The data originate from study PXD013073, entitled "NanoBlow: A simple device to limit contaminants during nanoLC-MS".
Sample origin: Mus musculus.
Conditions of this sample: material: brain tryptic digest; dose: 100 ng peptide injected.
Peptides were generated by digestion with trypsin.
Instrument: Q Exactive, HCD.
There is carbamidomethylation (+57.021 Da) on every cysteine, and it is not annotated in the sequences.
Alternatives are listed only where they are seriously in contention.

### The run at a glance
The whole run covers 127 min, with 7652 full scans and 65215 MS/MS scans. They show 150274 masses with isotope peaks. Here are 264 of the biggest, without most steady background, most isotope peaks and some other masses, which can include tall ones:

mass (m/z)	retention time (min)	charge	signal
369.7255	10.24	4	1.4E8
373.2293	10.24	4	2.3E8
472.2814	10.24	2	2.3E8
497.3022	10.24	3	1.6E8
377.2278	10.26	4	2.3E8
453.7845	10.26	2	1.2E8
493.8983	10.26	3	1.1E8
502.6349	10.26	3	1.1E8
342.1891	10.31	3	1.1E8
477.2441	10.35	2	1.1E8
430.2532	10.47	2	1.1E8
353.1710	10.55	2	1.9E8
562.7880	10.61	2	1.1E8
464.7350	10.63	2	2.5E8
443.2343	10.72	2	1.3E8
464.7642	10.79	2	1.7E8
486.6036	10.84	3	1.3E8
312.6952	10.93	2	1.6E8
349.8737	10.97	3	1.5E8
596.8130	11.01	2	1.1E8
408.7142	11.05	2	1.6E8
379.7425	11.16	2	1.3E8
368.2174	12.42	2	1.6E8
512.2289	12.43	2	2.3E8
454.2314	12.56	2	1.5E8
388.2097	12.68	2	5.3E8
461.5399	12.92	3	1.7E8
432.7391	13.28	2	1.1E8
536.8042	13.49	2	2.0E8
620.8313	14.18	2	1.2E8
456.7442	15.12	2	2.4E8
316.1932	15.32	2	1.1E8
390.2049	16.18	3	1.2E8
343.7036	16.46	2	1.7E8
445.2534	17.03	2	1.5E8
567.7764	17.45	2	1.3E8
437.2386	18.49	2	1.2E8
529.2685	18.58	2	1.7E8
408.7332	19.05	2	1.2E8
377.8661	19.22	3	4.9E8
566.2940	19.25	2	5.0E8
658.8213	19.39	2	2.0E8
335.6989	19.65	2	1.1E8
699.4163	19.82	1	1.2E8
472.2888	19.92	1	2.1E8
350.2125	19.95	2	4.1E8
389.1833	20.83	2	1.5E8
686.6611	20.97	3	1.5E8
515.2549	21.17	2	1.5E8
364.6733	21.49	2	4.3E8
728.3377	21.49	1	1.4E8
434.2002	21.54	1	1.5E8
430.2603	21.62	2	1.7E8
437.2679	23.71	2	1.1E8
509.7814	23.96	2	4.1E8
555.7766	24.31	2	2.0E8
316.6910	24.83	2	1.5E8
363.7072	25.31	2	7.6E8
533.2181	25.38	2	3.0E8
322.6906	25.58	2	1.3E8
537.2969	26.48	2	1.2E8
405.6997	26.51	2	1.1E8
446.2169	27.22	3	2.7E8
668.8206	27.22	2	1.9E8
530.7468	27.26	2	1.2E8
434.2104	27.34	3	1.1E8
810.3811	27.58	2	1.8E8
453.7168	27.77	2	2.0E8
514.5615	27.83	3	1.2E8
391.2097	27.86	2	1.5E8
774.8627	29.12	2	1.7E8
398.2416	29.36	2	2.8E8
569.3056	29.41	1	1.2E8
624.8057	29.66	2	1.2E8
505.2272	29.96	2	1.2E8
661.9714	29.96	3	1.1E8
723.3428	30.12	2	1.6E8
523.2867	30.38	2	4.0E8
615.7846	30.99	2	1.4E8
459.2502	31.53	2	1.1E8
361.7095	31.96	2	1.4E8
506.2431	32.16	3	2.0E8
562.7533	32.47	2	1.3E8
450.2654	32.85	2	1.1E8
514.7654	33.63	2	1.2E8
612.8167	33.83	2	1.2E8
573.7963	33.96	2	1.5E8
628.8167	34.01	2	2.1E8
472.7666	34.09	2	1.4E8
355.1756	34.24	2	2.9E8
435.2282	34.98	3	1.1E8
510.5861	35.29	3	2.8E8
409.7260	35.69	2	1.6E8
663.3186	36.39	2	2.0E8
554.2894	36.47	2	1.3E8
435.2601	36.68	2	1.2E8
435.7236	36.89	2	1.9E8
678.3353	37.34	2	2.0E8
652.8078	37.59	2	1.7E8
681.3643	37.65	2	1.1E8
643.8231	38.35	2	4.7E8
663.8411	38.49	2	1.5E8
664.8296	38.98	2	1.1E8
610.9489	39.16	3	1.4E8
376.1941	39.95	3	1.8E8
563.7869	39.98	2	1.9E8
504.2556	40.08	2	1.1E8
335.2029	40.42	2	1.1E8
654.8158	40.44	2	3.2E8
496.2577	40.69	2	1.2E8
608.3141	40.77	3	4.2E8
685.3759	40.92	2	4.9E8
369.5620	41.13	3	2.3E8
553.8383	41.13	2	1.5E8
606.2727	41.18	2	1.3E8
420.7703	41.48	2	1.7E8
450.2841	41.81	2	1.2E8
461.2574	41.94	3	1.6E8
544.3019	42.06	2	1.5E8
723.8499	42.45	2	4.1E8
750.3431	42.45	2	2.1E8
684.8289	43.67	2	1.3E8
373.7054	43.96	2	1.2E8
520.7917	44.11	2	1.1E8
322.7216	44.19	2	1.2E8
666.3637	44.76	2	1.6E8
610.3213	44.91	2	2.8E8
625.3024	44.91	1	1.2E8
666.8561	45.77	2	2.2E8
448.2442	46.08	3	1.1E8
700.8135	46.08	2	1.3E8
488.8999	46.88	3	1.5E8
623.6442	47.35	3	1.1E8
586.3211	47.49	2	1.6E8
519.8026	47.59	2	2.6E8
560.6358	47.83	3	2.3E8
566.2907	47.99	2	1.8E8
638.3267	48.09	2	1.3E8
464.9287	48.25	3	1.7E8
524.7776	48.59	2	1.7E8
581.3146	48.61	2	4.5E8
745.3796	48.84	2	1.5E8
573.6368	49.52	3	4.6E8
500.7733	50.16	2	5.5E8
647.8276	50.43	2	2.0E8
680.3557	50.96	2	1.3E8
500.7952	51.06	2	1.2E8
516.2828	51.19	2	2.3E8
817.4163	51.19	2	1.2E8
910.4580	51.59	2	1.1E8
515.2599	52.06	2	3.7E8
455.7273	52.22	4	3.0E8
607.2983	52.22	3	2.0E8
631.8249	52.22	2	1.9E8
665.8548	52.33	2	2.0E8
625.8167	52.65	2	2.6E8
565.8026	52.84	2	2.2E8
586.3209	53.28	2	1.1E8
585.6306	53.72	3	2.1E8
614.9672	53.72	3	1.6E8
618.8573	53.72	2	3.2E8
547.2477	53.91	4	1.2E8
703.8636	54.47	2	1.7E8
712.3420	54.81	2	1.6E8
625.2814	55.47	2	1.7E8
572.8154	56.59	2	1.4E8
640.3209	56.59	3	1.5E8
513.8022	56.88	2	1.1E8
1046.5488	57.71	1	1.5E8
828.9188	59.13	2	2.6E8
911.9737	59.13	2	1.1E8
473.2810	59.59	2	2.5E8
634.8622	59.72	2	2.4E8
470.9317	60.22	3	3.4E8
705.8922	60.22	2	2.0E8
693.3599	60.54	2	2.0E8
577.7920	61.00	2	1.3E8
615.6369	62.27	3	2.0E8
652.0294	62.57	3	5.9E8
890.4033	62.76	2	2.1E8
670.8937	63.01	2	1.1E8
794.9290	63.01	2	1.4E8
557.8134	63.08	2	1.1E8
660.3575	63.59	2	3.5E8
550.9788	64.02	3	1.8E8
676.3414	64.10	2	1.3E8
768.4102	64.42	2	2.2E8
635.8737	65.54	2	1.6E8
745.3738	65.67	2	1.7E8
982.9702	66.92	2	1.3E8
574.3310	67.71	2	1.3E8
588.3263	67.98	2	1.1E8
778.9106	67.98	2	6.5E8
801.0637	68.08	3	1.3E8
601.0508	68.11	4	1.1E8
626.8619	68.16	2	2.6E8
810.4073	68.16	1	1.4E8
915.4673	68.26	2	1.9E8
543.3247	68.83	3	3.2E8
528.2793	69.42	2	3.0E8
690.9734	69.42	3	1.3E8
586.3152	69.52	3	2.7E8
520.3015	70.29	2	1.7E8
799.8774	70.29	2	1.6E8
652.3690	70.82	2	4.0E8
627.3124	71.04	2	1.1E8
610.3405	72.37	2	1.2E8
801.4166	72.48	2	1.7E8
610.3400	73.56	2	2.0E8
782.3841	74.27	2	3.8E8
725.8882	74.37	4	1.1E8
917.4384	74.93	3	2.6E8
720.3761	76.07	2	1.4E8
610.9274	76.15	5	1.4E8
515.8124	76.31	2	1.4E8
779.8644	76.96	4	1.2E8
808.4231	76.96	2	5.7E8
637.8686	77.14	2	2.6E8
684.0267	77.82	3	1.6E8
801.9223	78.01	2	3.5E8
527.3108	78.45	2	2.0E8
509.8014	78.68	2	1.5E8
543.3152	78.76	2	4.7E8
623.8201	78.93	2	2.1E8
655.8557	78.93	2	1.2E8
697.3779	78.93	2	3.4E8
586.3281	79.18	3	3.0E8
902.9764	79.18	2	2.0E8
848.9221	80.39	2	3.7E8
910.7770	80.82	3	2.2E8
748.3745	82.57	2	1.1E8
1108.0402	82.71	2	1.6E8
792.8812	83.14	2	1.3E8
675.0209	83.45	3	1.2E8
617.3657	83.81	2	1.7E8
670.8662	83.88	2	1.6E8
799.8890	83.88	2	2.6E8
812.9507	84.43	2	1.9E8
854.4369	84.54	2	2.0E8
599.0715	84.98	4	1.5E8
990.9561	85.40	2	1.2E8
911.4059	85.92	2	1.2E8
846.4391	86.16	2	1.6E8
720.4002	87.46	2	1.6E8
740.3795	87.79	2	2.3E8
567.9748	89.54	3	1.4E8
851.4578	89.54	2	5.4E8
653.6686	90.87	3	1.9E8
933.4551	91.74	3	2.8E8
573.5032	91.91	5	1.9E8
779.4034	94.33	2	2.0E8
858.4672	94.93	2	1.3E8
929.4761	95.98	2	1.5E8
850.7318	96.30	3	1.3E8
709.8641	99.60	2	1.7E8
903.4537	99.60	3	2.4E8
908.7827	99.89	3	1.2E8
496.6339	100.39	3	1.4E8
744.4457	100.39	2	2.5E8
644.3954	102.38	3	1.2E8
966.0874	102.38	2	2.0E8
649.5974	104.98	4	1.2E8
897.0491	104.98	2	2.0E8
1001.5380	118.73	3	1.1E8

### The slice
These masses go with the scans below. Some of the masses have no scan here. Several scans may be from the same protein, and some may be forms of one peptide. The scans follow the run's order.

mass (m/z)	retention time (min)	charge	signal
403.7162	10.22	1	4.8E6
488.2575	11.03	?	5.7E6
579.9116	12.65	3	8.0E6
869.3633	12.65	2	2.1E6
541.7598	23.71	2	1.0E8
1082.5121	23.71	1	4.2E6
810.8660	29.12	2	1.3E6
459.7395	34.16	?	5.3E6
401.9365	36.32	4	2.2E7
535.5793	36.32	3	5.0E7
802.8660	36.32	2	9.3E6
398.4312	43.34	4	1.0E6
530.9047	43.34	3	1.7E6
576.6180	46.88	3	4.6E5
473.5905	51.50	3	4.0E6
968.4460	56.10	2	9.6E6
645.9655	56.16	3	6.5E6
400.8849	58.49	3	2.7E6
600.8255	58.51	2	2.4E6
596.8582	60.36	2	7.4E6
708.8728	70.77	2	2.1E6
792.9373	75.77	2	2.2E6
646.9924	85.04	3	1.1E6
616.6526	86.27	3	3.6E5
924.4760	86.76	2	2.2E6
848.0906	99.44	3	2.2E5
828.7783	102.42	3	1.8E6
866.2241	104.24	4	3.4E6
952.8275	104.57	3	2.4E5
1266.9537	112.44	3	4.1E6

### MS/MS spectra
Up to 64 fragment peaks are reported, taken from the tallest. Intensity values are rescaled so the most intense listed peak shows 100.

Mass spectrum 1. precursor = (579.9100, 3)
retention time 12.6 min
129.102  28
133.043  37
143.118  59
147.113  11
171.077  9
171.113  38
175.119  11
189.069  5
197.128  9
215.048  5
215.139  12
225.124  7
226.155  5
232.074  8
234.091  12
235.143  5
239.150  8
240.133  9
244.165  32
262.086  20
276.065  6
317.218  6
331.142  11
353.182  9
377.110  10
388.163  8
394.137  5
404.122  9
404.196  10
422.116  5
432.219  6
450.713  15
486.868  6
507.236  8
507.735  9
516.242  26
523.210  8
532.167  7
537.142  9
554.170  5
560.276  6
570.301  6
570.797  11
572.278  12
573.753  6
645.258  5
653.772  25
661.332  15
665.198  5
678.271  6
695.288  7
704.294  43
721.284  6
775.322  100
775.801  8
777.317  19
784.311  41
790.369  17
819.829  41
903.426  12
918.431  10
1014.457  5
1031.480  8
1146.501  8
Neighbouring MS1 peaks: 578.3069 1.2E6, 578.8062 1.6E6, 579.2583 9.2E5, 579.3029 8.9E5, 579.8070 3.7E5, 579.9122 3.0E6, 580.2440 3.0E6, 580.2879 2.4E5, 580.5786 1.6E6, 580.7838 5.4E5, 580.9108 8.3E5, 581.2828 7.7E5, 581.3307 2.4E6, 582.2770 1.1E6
Interpreted peaks:
- y(6), 775.322
- a(2), 143.118
- y(11)^2+, 704.294
- y(13)^2+, 819.829
- y(12)^2+, 784.311
- b(2), 171.113
- imm(C(cam)), 133.043
- y(2), 244.165
- y(1)-H2O, 129.102
- y(8)^2+, 516.242
- y(10)^2+, 653.772
- int. CT, 262.086
- int. CT-CO, 234.091
- y(7), 903.426
- y(1), 147.113
- b(3), 331.142
- y(3), 404.196
- int. TCD, 377.110
- int. CDQ, 404.122
- int. CTCD, 537.142
- y(12)^3+, 523.210
- int. AC, 232.074
- y(6)^2+, 388.163
- y(12)-NH3^2+, 775.801
- y(9), 1146.501
- y(8), 1031.480
- int. PCNC, 532.167
- y(11)-H2O^2+, 695.288
- y(5), 678.271
- int. CD, 276.065
- y(9)^2+, 573.753
- int. CTC, 422.116
- y(10)-NH3^2+, 645.258
- y(2)-H2O, 226.155
- y(8)-NH3, 1014.457
Call: VACTCDQKPCNCPK (prob. 0.99)
Protein: Glutamate decarboxylase 2 (Gad2, P48320)
Probably co-isolated: ELQETQQER (2+, m/z 580.79): y(1) 175.119, y(3) 432.219, y(4) 560.276, y(6) 790.369, y(7) 918.431

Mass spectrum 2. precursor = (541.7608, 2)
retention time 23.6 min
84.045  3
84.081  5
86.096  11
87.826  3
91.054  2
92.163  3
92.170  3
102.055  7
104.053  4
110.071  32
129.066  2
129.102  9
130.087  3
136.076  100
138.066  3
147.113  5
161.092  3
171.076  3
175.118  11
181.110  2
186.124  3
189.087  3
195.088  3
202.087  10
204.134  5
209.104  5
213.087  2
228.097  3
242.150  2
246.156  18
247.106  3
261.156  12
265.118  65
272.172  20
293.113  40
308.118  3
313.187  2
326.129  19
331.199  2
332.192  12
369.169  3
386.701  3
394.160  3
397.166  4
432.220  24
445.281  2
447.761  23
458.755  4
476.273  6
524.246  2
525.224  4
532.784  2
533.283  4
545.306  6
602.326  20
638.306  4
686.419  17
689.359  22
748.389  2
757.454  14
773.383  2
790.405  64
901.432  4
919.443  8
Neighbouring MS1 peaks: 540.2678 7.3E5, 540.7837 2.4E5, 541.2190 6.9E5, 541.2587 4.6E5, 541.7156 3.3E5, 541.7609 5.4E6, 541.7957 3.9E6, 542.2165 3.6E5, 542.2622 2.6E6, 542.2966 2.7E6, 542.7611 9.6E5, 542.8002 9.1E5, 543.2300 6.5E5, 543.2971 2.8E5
Interpreted peaks:
- imm(Y), 136.076
- a(2), 265.118
- y(8), 790.405
- b(2), 293.113
- y(4), 432.220
- y(7), 689.359
- y(6), 602.326
- y(2), 246.156
- imm(L/I), 86.096
- y(1), 175.118
- y(9), 919.443
- imm(E), 102.055
- y(5), 545.306
- y(9)-H2O, 901.432
- b(3), 394.160
- int. TS-CO, 161.092
- imm(E-H2O), 84.045
- int. TS-H2O, 171.076
- int. TS, 189.087
- y(8)-H2O^2+, 386.701
- y(8)-NH3, 773.383
Call: YETSGIGEAR (prob. 0.99)
Protein: Syntaxin-binding protein 1 (Stxbp1, O08599)
Probably co-isolated: MGHAGAIIAGGK (2+, m/z 541.79): y(1) 147.113, y(2) 204.134, y(3) 261.156, b(3) 326.129, y(4) 332.192, b(4) 397.166, b(6) 525.224, b(7) 638.306, y(8) 686.419, y(9) 757.454

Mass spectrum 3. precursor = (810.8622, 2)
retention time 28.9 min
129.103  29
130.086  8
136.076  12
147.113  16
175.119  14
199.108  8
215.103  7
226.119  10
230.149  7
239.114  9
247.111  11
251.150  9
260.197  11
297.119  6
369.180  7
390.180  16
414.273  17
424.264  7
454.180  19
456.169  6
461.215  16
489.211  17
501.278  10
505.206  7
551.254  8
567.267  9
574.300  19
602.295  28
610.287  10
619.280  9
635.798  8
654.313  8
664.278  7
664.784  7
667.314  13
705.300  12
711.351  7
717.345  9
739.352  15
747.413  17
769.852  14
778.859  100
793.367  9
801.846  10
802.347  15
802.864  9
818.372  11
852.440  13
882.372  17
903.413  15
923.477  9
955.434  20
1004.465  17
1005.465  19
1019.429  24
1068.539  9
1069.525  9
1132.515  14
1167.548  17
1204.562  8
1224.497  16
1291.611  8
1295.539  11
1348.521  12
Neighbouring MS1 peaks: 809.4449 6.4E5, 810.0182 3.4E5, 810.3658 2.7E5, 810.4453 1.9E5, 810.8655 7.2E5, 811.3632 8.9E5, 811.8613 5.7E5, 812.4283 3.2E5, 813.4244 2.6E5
Interpreted peaks:
- prec-CH4SO^2+, 778.859
- y(1)-H2O, 129.103
- b(5), 602.295
- y(8), 1019.429
- y(8)-CH4SO, 955.434
- y(3), 454.180
- a(5), 574.300
- y(7), 882.372
- b(4), 489.211
- b(10), 1167.548
- a(4), 461.215
- y(1), 147.113
- y(3)-CH4SO, 390.180
- prec-NH3^2+, 802.347
- b(6), 739.352
- y(9), 1132.515
- b(7), 852.440
- imm(Y), 136.076
- y(7)-CH4SO, 818.372
- b(8), 923.477
- y(1)-NH3, 130.086
- y(4)-CH4SO, 505.206
- y(2)-CH4SO, 230.149
Call: YSTHLHLAEDCM[+15.9949]K (prob. 0.99)
Protein: Syntaxin-binding protein 1 (Stxbp1, O08599)

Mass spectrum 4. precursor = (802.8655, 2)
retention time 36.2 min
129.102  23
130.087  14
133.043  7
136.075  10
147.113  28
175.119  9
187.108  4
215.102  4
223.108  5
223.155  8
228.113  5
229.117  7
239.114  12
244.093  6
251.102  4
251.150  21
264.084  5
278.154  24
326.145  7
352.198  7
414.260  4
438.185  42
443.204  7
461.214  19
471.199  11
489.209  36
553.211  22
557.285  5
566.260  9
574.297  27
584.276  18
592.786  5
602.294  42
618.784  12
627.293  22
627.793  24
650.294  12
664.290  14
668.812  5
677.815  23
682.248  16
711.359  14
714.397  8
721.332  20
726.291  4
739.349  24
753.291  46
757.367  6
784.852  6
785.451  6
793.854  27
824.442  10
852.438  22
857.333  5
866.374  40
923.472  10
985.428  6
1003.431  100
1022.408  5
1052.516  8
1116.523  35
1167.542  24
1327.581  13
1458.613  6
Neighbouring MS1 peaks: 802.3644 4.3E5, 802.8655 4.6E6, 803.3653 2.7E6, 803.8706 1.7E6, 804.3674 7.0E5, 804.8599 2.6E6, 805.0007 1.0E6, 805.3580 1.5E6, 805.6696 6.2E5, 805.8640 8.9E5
Against scan 3, the neutral mass is about 15.99 Da lighter. Recurring here: scan 3's b(4), b(5), b(6), b(7), b(8), b(10) and y(1). Shifted by that mass: that scan's y(3) to 438.185, y(7) to 866.374, y(8) to 1003.431, y(9) to 1116.523.
Interpreted peaks:
- y(8), 1003.431
- y(6), 753.291
- b(5), 602.294
- y(3), 438.185
- y(7), 866.374
- b(4), 489.209
- y(9), 1116.523
- y(1), 147.113
- prec-H2O^2+, 793.854
- a(5), 574.297
- y(2), 278.154
- b(6), 739.349
- b(10), 1167.542
- y(10)^2+ isotope, 627.793
- y(11)^2+, 677.815
- y(1)-H2O, 129.102
- b(7), 852.438
- y(10)^2+, 627.293
- y(4), 553.211
- int. HL, 251.150
- y(12)^2+, 721.332
- a(4), 461.214
- b(10)^2+, 584.276
- y(5), 682.248
- b(11)^2+, 664.290
- y(1)-NH3, 130.087
- a(6), 711.359
- b(11), 1327.581
- y(10)-NH3^2+, 618.784
- int. TH, 239.114
- b(4)-H2O, 471.199
- b(8), 923.472
- imm(Y), 136.075
- a(7), 824.442
- b(9), 1052.516
- int. HL-CO, 223.155
- imm(C(cam)), 133.043
- int. THL, 352.198
- int. STH, 326.145
- b(12), 1458.613
- y(8)-H2O, 985.428
- a(2), 223.108
- y(11)-H2O^2+, 668.812
- b(2), 251.102
Call: YSTHLHLAEDCMK (prob. 0.99)
Protein: Syntaxin-binding protein 1 (Stxbp1, O08599)

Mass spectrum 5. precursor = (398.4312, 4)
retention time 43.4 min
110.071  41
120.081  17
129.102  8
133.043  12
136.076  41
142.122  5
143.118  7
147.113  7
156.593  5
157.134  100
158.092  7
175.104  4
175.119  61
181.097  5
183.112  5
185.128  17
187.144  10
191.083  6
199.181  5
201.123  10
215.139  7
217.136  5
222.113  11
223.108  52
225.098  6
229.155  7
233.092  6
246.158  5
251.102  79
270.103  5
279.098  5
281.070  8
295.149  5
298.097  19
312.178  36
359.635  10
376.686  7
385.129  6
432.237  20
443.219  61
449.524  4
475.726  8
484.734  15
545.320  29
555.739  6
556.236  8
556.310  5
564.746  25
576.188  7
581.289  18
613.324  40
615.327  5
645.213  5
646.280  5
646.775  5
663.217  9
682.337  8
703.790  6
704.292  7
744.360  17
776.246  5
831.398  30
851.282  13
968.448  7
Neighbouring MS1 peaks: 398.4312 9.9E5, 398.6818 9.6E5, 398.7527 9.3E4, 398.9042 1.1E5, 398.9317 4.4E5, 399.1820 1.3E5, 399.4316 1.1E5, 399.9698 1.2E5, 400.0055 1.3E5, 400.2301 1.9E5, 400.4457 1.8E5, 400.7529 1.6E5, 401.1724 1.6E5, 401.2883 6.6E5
Interpreted peaks:
- a(2), 157.134
- int. DY-CO, 251.102
- y(3), 443.219
- y(1), 175.119
- imm(Y), 136.076
- imm(H), 110.071
- y(5), 613.324
- y(2), 312.178
- y(7), 831.398
- y(9)^2+, 564.746
- int. CH, 298.097
- b(2), 185.128
- y(6), 744.360
- y(8)^2+, 484.734
- imm(C(cam)), 133.043
- y(3)^2+, 222.113
- y(9)-NH3^2+, 556.236
- y(8)-H2O^2+, 475.726
- y(8), 968.448
- y(1)-NH3, 158.092
- y(11)^2+ isotope, 704.292
- int. DYCH, 576.188
- y(9)-H2O^2+, 555.739
- int. HS, 225.098
- int. CHS, 385.129
- y(11)^2+, 703.790
- y(2)^2+, 156.593
- int. DY, 279.098
- y(10)^2+, 646.280
- y(2)-NH3, 295.149
- int. CH-CO, 270.103
Call: ALDYCHSMGIMHR (prob. 0.99)
Protein: Casein kinase II subunit alpha (Csnk2a1, Q60737)

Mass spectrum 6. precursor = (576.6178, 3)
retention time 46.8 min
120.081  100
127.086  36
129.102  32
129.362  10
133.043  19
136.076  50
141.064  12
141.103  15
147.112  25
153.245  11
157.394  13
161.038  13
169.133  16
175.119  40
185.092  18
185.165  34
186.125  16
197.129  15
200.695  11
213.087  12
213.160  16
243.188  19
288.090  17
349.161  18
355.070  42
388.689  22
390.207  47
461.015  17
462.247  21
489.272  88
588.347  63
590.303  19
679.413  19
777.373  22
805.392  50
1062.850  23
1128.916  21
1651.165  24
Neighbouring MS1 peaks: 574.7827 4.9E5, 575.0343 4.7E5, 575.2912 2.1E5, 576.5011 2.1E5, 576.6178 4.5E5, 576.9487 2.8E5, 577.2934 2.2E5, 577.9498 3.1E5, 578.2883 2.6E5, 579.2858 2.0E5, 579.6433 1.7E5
Interpreted peaks: no assignments
Call: none found

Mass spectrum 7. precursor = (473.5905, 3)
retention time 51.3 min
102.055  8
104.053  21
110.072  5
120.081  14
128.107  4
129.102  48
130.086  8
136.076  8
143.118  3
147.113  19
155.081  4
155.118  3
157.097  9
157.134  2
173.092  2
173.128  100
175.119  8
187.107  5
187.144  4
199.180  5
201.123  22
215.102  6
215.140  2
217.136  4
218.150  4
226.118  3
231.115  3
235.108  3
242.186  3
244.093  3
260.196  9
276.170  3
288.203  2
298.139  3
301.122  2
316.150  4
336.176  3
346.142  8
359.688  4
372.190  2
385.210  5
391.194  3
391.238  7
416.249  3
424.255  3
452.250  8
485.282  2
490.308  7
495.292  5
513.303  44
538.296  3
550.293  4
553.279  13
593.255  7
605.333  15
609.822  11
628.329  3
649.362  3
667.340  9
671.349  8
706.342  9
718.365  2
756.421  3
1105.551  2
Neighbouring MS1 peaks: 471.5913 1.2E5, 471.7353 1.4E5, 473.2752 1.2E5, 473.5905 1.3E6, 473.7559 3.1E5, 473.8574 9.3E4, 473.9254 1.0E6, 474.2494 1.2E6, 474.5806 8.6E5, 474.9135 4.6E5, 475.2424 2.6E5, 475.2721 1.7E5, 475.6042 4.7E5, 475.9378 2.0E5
Interpreted peaks:
- a(2), 173.128
- y(1)-H2O, 129.102
- y(5), 513.303
- b(2), 201.123
- y(1), 147.113
- imm(F), 120.081
- y(10)^2+, 553.279
- y(11)^2+, 609.822
- y(1)-NH3, 130.086
- y(8)^2+, 452.250
- y(5)-H2O, 495.292
- int. ISD, 316.150
- y(2), 218.150
- int. TA-H2O, 155.081
- y(4), 416.249
- int. FK, 276.170
- int. DFK, 391.194
- y(6), 628.329
- y(7), 756.421
- int. ISD-H2O, 298.139
- y(10), 1105.551
- int. TA, 173.092
Call: SLISDFKDPPTAK (prob. 0.99)
Protein: Syntaxin-binding protein 1 (Stxbp1, O08599)

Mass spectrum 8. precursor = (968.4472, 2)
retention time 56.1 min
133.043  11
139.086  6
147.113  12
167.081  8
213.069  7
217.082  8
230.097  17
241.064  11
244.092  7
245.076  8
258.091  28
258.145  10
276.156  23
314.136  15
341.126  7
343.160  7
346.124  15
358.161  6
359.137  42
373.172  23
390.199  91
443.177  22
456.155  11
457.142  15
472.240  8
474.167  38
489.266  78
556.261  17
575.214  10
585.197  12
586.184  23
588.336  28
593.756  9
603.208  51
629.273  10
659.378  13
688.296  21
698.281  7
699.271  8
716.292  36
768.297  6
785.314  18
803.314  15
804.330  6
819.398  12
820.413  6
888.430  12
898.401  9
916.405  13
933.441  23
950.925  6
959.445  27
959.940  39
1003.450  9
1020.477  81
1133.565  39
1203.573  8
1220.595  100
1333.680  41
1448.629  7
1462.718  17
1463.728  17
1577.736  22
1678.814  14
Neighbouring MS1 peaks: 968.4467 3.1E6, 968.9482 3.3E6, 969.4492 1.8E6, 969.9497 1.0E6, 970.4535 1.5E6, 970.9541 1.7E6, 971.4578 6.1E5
Interpreted peaks:
- y(11), 1220.595
- y(3), 390.199
- y(9), 1020.477
- y(4), 489.266
- b(5), 603.208
- b(3), 359.137
- y(12), 1333.680
- y(10), 1133.565
- prec-NH3^2+, 959.940
- b(4), 474.167
- b(6), 716.292
- b(2), 258.091
- y(5), 588.336
- prec-H2O^2+, 959.445
- y(8), 933.441
- y(2), 276.156
- y(3)-NH3, 373.172
- int. PTDE, 443.177
- y(14), 1577.736
- a(6), 688.296
- b(7)-H2O, 785.314
- y(13) isotope, 1463.728
- a(2), 230.097
- y(13), 1462.718
- int. PTDEL, 556.261
- int. TDE, 346.124
- int. PTD, 314.136
- y(15), 1678.814
- b(8), 916.405
- y(6), 659.378
- y(16)^2+, 888.430
- y(1), 147.113
- y(7), 819.398
- b(5)-H2O, 585.197
- a(1), 133.043
- b(4)-H2O, 456.155
- y(2)-H2O, 258.145
- a(5), 575.214
- b(8)-H2O, 898.401
- b(9), 1003.450
- int. DE, 245.076
- y(4)-NH3, 472.240
- int. TD, 217.082
- y(11)-NH3, 1203.573
- b(6)-H2O, 698.281
- int. VNE, 343.160
- int. NE, 244.092
- b(3)-H2O, 341.126
- int. DEL, 358.161
Call: CPTDELSLSNCAVVNEK (prob. 0.99)
Protein: Vesicle-fusing ATPase (Nsf, P46460)

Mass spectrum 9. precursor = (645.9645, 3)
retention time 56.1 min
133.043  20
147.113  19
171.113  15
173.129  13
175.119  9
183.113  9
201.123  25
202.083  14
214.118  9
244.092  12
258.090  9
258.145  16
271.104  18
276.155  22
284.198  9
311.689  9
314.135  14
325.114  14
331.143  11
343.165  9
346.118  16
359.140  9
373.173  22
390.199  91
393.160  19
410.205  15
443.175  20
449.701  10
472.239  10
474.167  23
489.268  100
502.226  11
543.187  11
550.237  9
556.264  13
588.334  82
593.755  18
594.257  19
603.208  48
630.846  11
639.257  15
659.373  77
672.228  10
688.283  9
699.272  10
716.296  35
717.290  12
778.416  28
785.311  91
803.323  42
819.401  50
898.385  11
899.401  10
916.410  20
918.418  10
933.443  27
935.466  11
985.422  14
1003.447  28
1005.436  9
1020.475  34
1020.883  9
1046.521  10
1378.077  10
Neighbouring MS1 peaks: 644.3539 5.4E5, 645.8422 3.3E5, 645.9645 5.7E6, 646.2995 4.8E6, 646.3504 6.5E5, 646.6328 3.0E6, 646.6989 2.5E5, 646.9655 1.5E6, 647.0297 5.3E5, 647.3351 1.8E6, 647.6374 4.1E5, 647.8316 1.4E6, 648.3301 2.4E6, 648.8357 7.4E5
Same neutral mass as scan 8, in a different charge state and at about the same time. The peaks in common include that scan's y(2), y(3), y(4), y(5), y(6), y(7), y(8) and y(9).
Interpreted peaks:
- y(4), 489.268
- y(3), 390.199
- b(7)-H2O, 785.311
- y(5), 588.334
- y(6), 659.373
- y(7), 819.401
- b(5), 603.208
- b(7), 803.323
- b(6), 716.296
- y(9), 1020.475
- b(9), 1003.447
- y(8), 933.443
- int. LS, 201.123
- b(4), 474.167
- y(2), 276.155
- y(3)-NH3, 373.173
- a(1), 133.043
- b(8), 916.410
- int. PTDE, 443.175
- y(1), 147.113
- int. NCA, 346.118
- y(2)-H2O, 258.145
- int. AV, 171.113
- y(7)^2+, 410.205
- int. SN, 202.083
- int. PTD, 314.135
- b(9)-H2O, 985.422
- int. LS-CO, 173.129
- int. PTDEL, 556.264
- int. NE, 244.092
- a(3), 331.143
- b(8)-H2O, 898.385
- y(9)-NH3^2+, 502.226
- y(4)-NH3, 472.239
- int. VN, 214.118
- b(3), 359.140
- b(2), 258.090
- int. LS-H2O, 183.113
Call: CPTDELSLSNCAVVNEK (prob. 0.98)
Protein: Vesicle-fusing ATPase (Nsf, P46460)

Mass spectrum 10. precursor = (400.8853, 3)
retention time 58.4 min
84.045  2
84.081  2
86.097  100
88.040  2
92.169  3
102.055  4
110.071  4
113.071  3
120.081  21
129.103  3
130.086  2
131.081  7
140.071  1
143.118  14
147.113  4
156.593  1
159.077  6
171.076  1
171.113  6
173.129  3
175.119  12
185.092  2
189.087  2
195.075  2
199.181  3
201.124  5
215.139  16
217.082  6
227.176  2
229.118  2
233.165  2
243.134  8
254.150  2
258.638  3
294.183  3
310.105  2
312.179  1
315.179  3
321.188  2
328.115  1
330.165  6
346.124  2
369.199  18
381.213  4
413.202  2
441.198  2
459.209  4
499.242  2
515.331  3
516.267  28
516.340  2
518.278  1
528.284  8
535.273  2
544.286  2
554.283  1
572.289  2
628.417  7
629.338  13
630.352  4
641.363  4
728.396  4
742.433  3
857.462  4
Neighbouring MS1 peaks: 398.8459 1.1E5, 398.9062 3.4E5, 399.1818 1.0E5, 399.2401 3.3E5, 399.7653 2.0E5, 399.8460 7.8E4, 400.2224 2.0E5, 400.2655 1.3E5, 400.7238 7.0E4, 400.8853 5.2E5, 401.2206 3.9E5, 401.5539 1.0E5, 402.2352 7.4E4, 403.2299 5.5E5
Interpreted peaks:
- imm(L/I), 86.097
- y(4), 516.267
- imm(F), 120.081
- y(3), 369.199
- a(2), 215.139
- y(1), 175.119
- b(2), 243.134
- int. TD, 217.082
- int. TDI, 330.165
- int. DI-CO, 201.124
- imm(E), 102.055
- b(4), 459.209
- y(7), 857.462
- imm(H), 110.071
- int. IL-CO, 199.181
- y(6), 742.433
- y(5)^2+, 315.179
- y(4)^2+, 258.638
- imm(E-H2O), 84.045
- b(5), 572.289
- int. TD-CO, 189.087
- int. IL, 227.176
- int. ETD, 346.124
- y(9)^2+, 544.286
- y(9)-H2O^2+, 535.273
- b(4)-H2O, 441.198
- y(4)-NH3, 499.242
- imm(D), 88.040
- int. DI, 229.118
- int. ETD-H2O, 328.115
- b(5)-H2O, 554.283
- y(2)^2+, 156.593
- y(2), 312.179
Call: LETDILFGHR (prob. 0.99)
Protein: Chronophin (Pdxp, P60487)

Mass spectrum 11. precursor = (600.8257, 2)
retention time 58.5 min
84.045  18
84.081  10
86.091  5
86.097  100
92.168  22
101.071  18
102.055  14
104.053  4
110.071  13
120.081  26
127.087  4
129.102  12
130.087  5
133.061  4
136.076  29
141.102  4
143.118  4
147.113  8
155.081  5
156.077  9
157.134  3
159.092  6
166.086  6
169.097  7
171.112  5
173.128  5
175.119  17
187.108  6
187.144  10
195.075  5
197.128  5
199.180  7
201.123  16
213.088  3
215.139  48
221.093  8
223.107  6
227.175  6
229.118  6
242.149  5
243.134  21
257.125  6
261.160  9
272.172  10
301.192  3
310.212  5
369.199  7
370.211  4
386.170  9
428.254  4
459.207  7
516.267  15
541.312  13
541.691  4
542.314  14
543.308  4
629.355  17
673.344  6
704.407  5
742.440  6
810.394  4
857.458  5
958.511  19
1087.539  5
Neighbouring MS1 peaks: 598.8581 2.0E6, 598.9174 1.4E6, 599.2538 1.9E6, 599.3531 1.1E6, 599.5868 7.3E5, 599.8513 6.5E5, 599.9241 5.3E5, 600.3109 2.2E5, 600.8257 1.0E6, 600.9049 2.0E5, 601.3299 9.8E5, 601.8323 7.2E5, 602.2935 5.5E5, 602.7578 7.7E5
Same neutral mass as scan 10, at another charge and at about the same time. Recurring here: scan 10's b(2), b(4), y(1), y(3), y(4), y(6) and y(7).
Interpreted peaks:
- imm(L/I), 86.097
- a(2), 215.139
- imm(F), 120.081
- b(2), 243.134
- y(8), 958.511
- imm(E-H2O), 84.045
- y(5), 629.355
- y(1), 175.119
- int. DI-CO, 201.123
- y(4), 516.267
- imm(E), 102.055
- imm(H), 110.071
- int. LF, 261.160
- b(4), 459.207
- int. IL-CO, 199.180
- y(3), 369.199
- int. IL, 227.175
- int. DI, 229.118
- y(6), 742.440
- y(9), 1087.539
- y(7), 857.458
Call: LETDILFGHR (prob. 0.99)
Protein: Chronophin (Pdxp, P60487)

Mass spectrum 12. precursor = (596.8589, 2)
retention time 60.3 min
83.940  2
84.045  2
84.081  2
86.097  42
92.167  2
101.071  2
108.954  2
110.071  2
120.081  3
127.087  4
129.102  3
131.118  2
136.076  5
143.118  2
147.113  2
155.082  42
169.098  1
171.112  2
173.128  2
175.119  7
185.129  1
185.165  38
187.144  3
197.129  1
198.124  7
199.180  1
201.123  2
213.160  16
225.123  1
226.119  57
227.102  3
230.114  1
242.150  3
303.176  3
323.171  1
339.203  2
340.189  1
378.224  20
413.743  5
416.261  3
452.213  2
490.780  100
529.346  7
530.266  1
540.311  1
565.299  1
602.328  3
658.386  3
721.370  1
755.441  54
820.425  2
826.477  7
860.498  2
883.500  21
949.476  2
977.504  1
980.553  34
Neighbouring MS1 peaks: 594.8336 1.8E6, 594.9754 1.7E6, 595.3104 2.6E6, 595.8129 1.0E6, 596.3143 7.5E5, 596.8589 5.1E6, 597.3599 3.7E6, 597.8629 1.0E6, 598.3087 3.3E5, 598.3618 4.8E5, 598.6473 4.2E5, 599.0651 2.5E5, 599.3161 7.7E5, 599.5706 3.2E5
Interpreted peaks:
- y(9)^2+, 490.780
- int. PGA, 226.119
- y(6), 755.441
- int. PG, 155.082
- imm(L/I), 86.097
- a(2), 185.165
- y(9), 980.553
- y(8), 883.500
- y(6)^2+, 378.224
- b(2), 213.160
- y(7), 826.477
- y(1), 175.119
- y(4), 529.346
- y(7)^2+, 413.743
- int. PG-CO, 127.087
- y(3), 416.261
- y(5), 658.386
- int. PE, 227.102
- int. LQ, 242.150
- y(2), 303.176
- imm(E-H2O), 84.045
- int. PGAPE, 452.213
- imm(Q), 101.071
- int. PEL, 340.189
- y(10)^2+, 540.311
- int. PGAP, 323.171
- int. PGAPEL, 565.299
- int. VP, 197.129
- int. AP, 169.098
Call: IVPGAPELLQR (prob. 0.99)
Protein: Chronophin (Pdxp, P60487)

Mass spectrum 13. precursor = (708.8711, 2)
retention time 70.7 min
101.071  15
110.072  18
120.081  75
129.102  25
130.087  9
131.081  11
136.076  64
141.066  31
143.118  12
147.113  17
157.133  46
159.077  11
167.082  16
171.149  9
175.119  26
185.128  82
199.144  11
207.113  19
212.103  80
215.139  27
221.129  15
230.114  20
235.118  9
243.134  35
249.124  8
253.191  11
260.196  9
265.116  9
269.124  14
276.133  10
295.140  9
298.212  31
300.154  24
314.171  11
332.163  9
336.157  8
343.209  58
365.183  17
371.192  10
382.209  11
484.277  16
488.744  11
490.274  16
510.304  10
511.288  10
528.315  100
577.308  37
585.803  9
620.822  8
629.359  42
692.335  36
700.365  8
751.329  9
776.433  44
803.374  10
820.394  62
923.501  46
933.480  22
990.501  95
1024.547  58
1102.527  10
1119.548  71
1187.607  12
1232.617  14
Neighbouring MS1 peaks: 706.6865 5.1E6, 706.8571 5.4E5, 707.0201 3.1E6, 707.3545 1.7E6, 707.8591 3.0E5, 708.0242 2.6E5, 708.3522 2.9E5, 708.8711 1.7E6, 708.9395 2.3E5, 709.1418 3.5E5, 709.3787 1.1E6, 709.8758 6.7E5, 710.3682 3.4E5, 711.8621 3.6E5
Interpreted peaks:
- y(9), 990.501
- b(2), 185.128
- imm(F), 120.081
- y(10), 1119.548
- y(7), 820.394
- y(3), 343.209
- a(2), 157.133
- y(5), 577.308
- y(6), 692.335
- int. IE, 243.134
- b(3), 298.212
- int. IE-CO, 215.139
- y(1), 175.119
- int. IEG, 300.154
- y(8), 933.480
- b(5), 484.277
- y(4), 490.274
- imm(Q), 101.071
- y(11), 1232.617
- int. AIE, 314.171
- y(7)-NH3, 803.374
- int. AIEG, 371.192
- int. SFP, 332.163
- prec-NH3^2+, 700.365
Call: LAIEGLQDSFPAR (prob. 0.90)
Protein: Clavesin-1 (Clvs1, Q9D4C9) (or a close relative)

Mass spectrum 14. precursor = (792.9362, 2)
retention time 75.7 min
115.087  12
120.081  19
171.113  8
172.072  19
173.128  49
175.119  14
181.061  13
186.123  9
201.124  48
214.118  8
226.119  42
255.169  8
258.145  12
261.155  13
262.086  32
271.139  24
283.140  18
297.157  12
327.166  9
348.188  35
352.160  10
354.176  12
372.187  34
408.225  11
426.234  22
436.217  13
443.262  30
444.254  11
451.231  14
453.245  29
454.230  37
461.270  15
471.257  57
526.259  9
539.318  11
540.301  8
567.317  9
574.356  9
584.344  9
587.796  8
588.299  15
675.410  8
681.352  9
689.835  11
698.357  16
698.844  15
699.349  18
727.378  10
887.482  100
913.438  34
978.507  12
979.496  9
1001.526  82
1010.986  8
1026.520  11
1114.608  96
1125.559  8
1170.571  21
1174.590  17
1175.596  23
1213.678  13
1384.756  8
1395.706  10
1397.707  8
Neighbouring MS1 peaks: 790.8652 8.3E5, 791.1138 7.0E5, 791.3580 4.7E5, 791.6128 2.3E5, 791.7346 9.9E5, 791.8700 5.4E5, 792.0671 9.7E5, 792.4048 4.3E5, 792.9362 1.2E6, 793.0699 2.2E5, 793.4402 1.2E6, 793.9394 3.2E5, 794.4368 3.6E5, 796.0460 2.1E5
Interpreted peaks:
- y(9), 887.482
- y(11), 1114.608
- y(10), 1001.526
- b(5), 471.257
- a(2), 173.128
- b(2), 201.124
- b(5)-NH3, 454.230
- y(4), 348.188
- b(4), 372.187
- y(5)-H2O, 443.262
- b(5)-H2O, 453.245
- int. GNV, 271.139
- int. GN, 172.072
- y(5), 461.270
- y(3), 261.155
- y(12), 1213.678
- b(4)-H2O, 354.176
- b(3), 258.145
- y(2)-H2O, 186.123
- b(6)-NH3, 567.317
- y(6), 574.356
- b(7)-NH3, 681.352
- b(6), 584.344
- int. NV, 214.118
- y(14), 1384.756
- y(7), 675.410
- int. PDTII, 540.301
- int. LG, 171.113
Call: SLGNVINPDTIISGGK (prob. 0.99)
Protein: Isoleucine--tRNA ligase, mitochondrial (Iars2, Q8BIJ6)

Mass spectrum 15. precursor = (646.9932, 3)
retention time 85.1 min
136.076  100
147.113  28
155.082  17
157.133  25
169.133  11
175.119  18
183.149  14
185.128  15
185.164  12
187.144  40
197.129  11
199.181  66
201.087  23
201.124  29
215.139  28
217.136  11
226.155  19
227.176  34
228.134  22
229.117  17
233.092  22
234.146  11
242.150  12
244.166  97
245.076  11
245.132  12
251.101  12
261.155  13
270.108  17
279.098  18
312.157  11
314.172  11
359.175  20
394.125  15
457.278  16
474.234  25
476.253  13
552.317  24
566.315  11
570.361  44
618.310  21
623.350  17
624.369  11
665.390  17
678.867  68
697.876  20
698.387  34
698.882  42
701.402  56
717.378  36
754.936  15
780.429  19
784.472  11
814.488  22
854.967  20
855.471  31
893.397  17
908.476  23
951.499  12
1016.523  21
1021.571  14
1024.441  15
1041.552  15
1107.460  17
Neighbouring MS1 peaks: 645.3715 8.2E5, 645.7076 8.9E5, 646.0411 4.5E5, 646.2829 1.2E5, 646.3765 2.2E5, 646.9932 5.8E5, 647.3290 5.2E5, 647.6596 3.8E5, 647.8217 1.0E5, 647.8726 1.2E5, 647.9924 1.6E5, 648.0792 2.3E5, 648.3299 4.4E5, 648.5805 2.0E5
Interpreted peaks:
- imm(Y), 136.076
- y(2), 244.166
- y(6), 701.402
- y(5), 570.361
- y(1), 147.113
- y(7), 814.488
- int. MLN, 359.175
- y(2)-H2O, 226.155
- b(2), 279.098
- b(7), 893.397
- b(9)-H2O, 1107.460
- y(4), 457.278
- b(3), 394.125
- a(2), 251.101
Call: YDDLKEEMTLMLNVPK (prob. 0.99)
Protein: Unconventional myosin-Va (Myo5a, Q99104)

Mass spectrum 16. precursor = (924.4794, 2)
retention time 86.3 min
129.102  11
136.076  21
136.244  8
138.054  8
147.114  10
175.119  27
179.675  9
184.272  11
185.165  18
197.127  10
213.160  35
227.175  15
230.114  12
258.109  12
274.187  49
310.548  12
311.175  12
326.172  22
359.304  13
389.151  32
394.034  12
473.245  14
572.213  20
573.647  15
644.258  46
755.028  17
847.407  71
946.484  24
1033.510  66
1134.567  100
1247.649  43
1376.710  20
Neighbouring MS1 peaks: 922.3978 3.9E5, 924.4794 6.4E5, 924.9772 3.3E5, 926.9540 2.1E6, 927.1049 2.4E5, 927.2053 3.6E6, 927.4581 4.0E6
Interpreted peaks:
- y(10), 1134.567
- y(9), 1033.510
- y(2), 274.187
- y(11), 1247.649
- b(2), 213.160
- int. MEQ, 389.151
- y(1), 175.119
- y(8), 946.484
- a(2), 185.165
- b(4), 473.245
- int. EQ, 258.109
- int. EQ-CO, 230.114
Call: VLMEQLTSVSEELDVR (prob. 0.99)
Protein: Unconventional myosin-Va (Myo5a, Q99104)

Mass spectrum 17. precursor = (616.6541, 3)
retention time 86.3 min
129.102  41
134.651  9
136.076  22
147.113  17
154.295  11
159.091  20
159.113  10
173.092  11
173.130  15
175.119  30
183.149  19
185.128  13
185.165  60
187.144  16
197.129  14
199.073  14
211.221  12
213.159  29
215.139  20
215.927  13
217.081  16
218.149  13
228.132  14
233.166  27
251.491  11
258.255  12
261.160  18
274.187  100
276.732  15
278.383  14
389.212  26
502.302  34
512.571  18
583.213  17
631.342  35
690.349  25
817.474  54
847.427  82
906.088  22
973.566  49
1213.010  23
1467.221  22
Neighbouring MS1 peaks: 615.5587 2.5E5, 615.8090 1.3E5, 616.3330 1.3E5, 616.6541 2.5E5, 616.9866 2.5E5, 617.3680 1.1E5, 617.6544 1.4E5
The same neutral mass as scan 16, in a different charge state and at about the same time. The peaks in common include scan 16's b(2), y(1) and y(2).
Interpreted peaks:
- y(2), 274.187
- y(7), 847.427
- a(2), 185.165
- y(5), 631.342
- y(4), 502.302
- y(1), 175.119
- b(2), 213.159
- y(3), 389.212
Call: VLMEQLTSVSEELDVR (prob. 0.90)
Protein: Unconventional myosin-Va (Myo5a, Q99104)

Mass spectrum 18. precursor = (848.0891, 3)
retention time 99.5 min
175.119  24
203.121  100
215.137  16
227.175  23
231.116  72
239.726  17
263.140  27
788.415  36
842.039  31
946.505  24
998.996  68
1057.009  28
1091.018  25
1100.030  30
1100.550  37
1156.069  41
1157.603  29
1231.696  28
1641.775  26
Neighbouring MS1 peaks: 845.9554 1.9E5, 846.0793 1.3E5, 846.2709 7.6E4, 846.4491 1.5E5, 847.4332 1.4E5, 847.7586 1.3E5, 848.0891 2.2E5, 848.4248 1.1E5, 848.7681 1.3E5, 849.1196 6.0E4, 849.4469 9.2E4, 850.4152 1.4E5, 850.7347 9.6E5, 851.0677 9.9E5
Interpreted peaks:
- a(2), 203.121
- b(2), 231.116
- b(18)^2+, 998.996
- y(6), 788.415
- y(19)^2+, 1100.030
- b(15), 1641.775
- y(19)-H2O^2+, 1091.018
- y(1), 175.119
- int. LI, 227.175
Call: MVISN[+0.9840]PAATHQDIDFLIEEIER (prob. 0.75); MVISNPAATHQDIDFLIEEIER at M+1 (prob. 0.10)
Protein: Glutamate decarboxylase 2 (Gad2, P48320)

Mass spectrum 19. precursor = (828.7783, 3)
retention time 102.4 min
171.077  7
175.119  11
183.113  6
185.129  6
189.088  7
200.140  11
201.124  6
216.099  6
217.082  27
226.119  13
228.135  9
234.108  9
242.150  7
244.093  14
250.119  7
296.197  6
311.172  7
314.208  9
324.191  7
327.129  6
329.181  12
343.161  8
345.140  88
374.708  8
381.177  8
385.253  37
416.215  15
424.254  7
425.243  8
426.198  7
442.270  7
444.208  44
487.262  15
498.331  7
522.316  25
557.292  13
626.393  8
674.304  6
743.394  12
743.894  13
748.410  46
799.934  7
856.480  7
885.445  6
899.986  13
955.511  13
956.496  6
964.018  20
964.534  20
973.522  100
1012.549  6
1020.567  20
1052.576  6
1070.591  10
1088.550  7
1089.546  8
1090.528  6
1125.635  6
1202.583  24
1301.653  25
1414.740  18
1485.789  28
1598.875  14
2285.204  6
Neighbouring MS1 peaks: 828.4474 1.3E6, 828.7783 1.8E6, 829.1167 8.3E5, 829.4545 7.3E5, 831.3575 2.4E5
Interpreted peaks: no assignments
Call: no reliable match

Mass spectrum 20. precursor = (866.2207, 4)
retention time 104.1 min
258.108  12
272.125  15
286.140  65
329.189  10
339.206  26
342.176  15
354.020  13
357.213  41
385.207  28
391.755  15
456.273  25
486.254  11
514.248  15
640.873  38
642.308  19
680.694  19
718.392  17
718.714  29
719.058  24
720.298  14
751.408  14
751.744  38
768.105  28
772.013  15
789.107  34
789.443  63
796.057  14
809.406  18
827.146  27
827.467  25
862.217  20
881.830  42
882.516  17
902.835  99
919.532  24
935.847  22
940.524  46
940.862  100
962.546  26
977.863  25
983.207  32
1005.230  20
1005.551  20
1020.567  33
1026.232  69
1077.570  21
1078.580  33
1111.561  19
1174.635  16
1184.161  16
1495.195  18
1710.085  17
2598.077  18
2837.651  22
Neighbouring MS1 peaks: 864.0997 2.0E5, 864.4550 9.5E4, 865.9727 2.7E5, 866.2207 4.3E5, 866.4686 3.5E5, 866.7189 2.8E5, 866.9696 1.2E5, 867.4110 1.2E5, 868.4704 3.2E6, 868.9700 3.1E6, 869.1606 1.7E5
Interpreted peaks:
- y(25)^3+, 940.862
- b(3), 286.140
- y(21)^3+, 789.443
- a(4), 357.213
- y(20)^3+, 751.744
- y(29)^3+, 1078.580
- y(19)^3+, 718.714
- b(4), 385.207
- y(8)^2+, 456.273
- y(19)^2+, 1077.570
- b(6), 642.308
- y(21)-H2O^2+, 1174.635
- b(5), 514.248
- int. DGV, 272.125
- y(7)^2+, 391.755
- int. LNN, 342.176
- a(5), 486.254
- y(3), 329.189
Call: IDGVEQLNNILVIGM[+15.9949]TN[+0.9840]RPDLIDEALLRPGR (prob. 0.65); IDGVEQLNNILVIGM[+15.9949]TNRPDLIDEALLRPGR at M+1 (prob. 0.05)
Protein: Vesicle-fusing ATPase (Nsf, P46460), if the peptide is right

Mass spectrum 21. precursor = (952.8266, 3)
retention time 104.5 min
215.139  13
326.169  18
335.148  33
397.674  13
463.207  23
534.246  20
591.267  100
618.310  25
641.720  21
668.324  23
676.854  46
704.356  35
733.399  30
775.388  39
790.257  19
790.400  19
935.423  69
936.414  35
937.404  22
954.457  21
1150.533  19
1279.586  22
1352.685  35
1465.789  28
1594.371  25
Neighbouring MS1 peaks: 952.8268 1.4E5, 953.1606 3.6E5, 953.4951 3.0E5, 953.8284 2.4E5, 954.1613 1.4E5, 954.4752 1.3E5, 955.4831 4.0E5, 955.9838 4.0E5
Interpreted peaks:
- y(5), 591.267
- y(8), 935.423
- b(13)^2+, 676.854
- y(7), 775.388
- b(13), 1352.685
- y(6), 704.356
- y(2), 335.148
- b(14)^2+, 733.399
- b(14), 1465.789
- b(12)-H2O^2+, 618.310
- b(6), 668.324
- y(3), 463.207
- y(4), 534.246
- int. IT, 215.139
Call: IVGCTHITAQTAVLIETLCALGAQCR (prob. 0.90)
Protein: S-adenosylhomocysteine hydrolase-like protein 1 (Ahcyl1, Q80SW1)

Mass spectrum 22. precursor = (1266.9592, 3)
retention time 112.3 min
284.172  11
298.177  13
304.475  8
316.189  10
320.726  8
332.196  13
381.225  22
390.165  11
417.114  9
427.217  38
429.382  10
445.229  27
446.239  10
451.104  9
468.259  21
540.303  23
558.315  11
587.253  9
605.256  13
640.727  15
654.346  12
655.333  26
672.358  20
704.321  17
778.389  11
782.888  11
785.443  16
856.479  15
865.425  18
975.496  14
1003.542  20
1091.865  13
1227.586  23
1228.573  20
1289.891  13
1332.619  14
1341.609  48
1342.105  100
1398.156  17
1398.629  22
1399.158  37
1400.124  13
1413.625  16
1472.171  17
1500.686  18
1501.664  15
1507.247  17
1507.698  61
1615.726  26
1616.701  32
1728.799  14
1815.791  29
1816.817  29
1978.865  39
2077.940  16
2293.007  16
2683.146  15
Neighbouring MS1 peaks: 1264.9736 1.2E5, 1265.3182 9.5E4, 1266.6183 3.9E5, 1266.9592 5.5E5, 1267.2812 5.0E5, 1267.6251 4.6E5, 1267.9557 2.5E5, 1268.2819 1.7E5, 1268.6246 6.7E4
Interpreted peaks:
- y(23)^2+, 1342.105
- y(26)^2+, 1507.698
- y(17), 1978.865
- b(4)-H2O, 427.217
- y(16), 1815.791
- b(4), 445.229
- y(14), 1615.726
- b(6)-NH3, 655.333
- y(10), 1227.586
- b(5)-H2O, 540.303
- y(3), 381.225
- y(24)^2+, 1398.629
- y(4), 468.259
- b(6), 672.358
- b(9), 1003.542
- y(13), 1500.686
- y(7), 865.425
- y(25)^2+, 1472.171
- y(18), 2077.940
- y(12), 1413.625
- b(7), 785.443
- b(8), 856.479
- y(23), 2683.146
- y(15), 1728.799
- int. IAF, 332.196
- b(3)-H2O, 298.177
- b(6)-H2O, 654.346
- int. PYE, 390.165
- y(2), 284.172
- y(6), 778.389
- b(5), 558.315
- b(3), 316.189
- int. NIAF, 446.239
Call: TLTEINIAFLPYESQ[+0.9840]VYSLDSADSFQSFYSPHK (prob. 0.60); TLTEINIAFLPYESQVYSLDSADSFQ[+0.9840]SFYSPHK (prob. 0.15); TLTEINIAFLPYESQVYSLDSADSFQSFYSPHK at M+1 (prob. 0.10)
Protein: Syntaxin-binding protein 1 (Stxbp1, O08599)

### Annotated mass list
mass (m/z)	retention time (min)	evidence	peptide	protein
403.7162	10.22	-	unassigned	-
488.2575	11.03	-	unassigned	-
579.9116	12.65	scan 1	VACTCDQKPCNCPK	Gad2
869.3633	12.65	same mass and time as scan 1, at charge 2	VACTCDQKPCNCPK	Gad2
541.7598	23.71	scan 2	YETSGIGEAR	Stxbp1
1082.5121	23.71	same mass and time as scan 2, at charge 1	YETSGIGEAR	Stxbp1
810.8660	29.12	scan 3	YSTHLHLAEDCM[+15.9949]K	Stxbp1
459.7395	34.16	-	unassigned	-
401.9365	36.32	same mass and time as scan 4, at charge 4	YSTHLHLAEDCMK	Stxbp1
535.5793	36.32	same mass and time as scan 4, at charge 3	YSTHLHLAEDCMK	Stxbp1
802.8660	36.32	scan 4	YSTHLHLAEDCMK	Stxbp1
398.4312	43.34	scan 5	ALDYCHSMGIMHR	Csnk2a1
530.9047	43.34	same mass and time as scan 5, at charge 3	ALDYCHSMGIMHR	Csnk2a1
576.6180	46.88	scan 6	unassigned	-
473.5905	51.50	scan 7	SLISDFKDPPTAK	Stxbp1
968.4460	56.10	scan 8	CPTDELSLSNCAVVNEK	Nsf
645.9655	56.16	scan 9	CPTDELSLSNCAVVNEK	Nsf
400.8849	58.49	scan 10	LETDILFGHR	Pdxp
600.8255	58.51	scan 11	LETDILFGHR	Pdxp
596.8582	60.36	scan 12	IVPGAPELLQR	Pdxp
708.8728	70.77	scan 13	LAIEGLQDSFPAR	Clvs1 (or a close relative)
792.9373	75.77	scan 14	SLGNVINPDTIISGGK	Iars2
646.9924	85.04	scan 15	YDDLKEEMTLMLNVPK	Myo5a
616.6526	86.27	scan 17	VLMEQLTSVSEELDVR	Myo5a
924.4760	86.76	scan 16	VLMEQLTSVSEELDVR	Myo5a
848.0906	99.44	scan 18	MVISN[+0.9840]PAATHQDIDFLIEEIER (uncertain)	Gad2
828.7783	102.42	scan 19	unassigned	-
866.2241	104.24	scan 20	IDGVEQLNNILVIGM[+15.9949]TN[+0.9840]RPDLIDEALLRPGR (uncertain)	Nsf, if the peptide is right
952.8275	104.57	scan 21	IVGCTHITAQTAVLIETLCALGAQCR	Ahcyl1
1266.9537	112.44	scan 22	TLTEINIAFLPYESQ[+0.9840]VYSLDSADSFQSFYSPHK (modification uncertain)	Stxbp1

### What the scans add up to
- Scans 1 and 18: 2 peptides of Glutamate decarboxylase 2 (Gad2, P48320). These scans cover residues 71-84 and 559-580 of its 585 residues.
- Scans 2, 3, 4, 7 and 22: 4 peptides of Syntaxin-binding protein 1 (Stxbp1, O08599). These scans cover residues 86-98, 129-161, 266-275 and 344-356 of its 594 residues.
- Scans 10, 11 and 12: 2 peptides of Chronophin (Pdxp, P60487). These scans cover residues 36-46 and 236-245 of its 292 residues.
- Scans 15, 16 and 17: 2 peptides of Unconventional myosin-Va (Myo5a, Q99104). These scans cover residues 1092-1107 and 1247-1262 of its 1853 residues.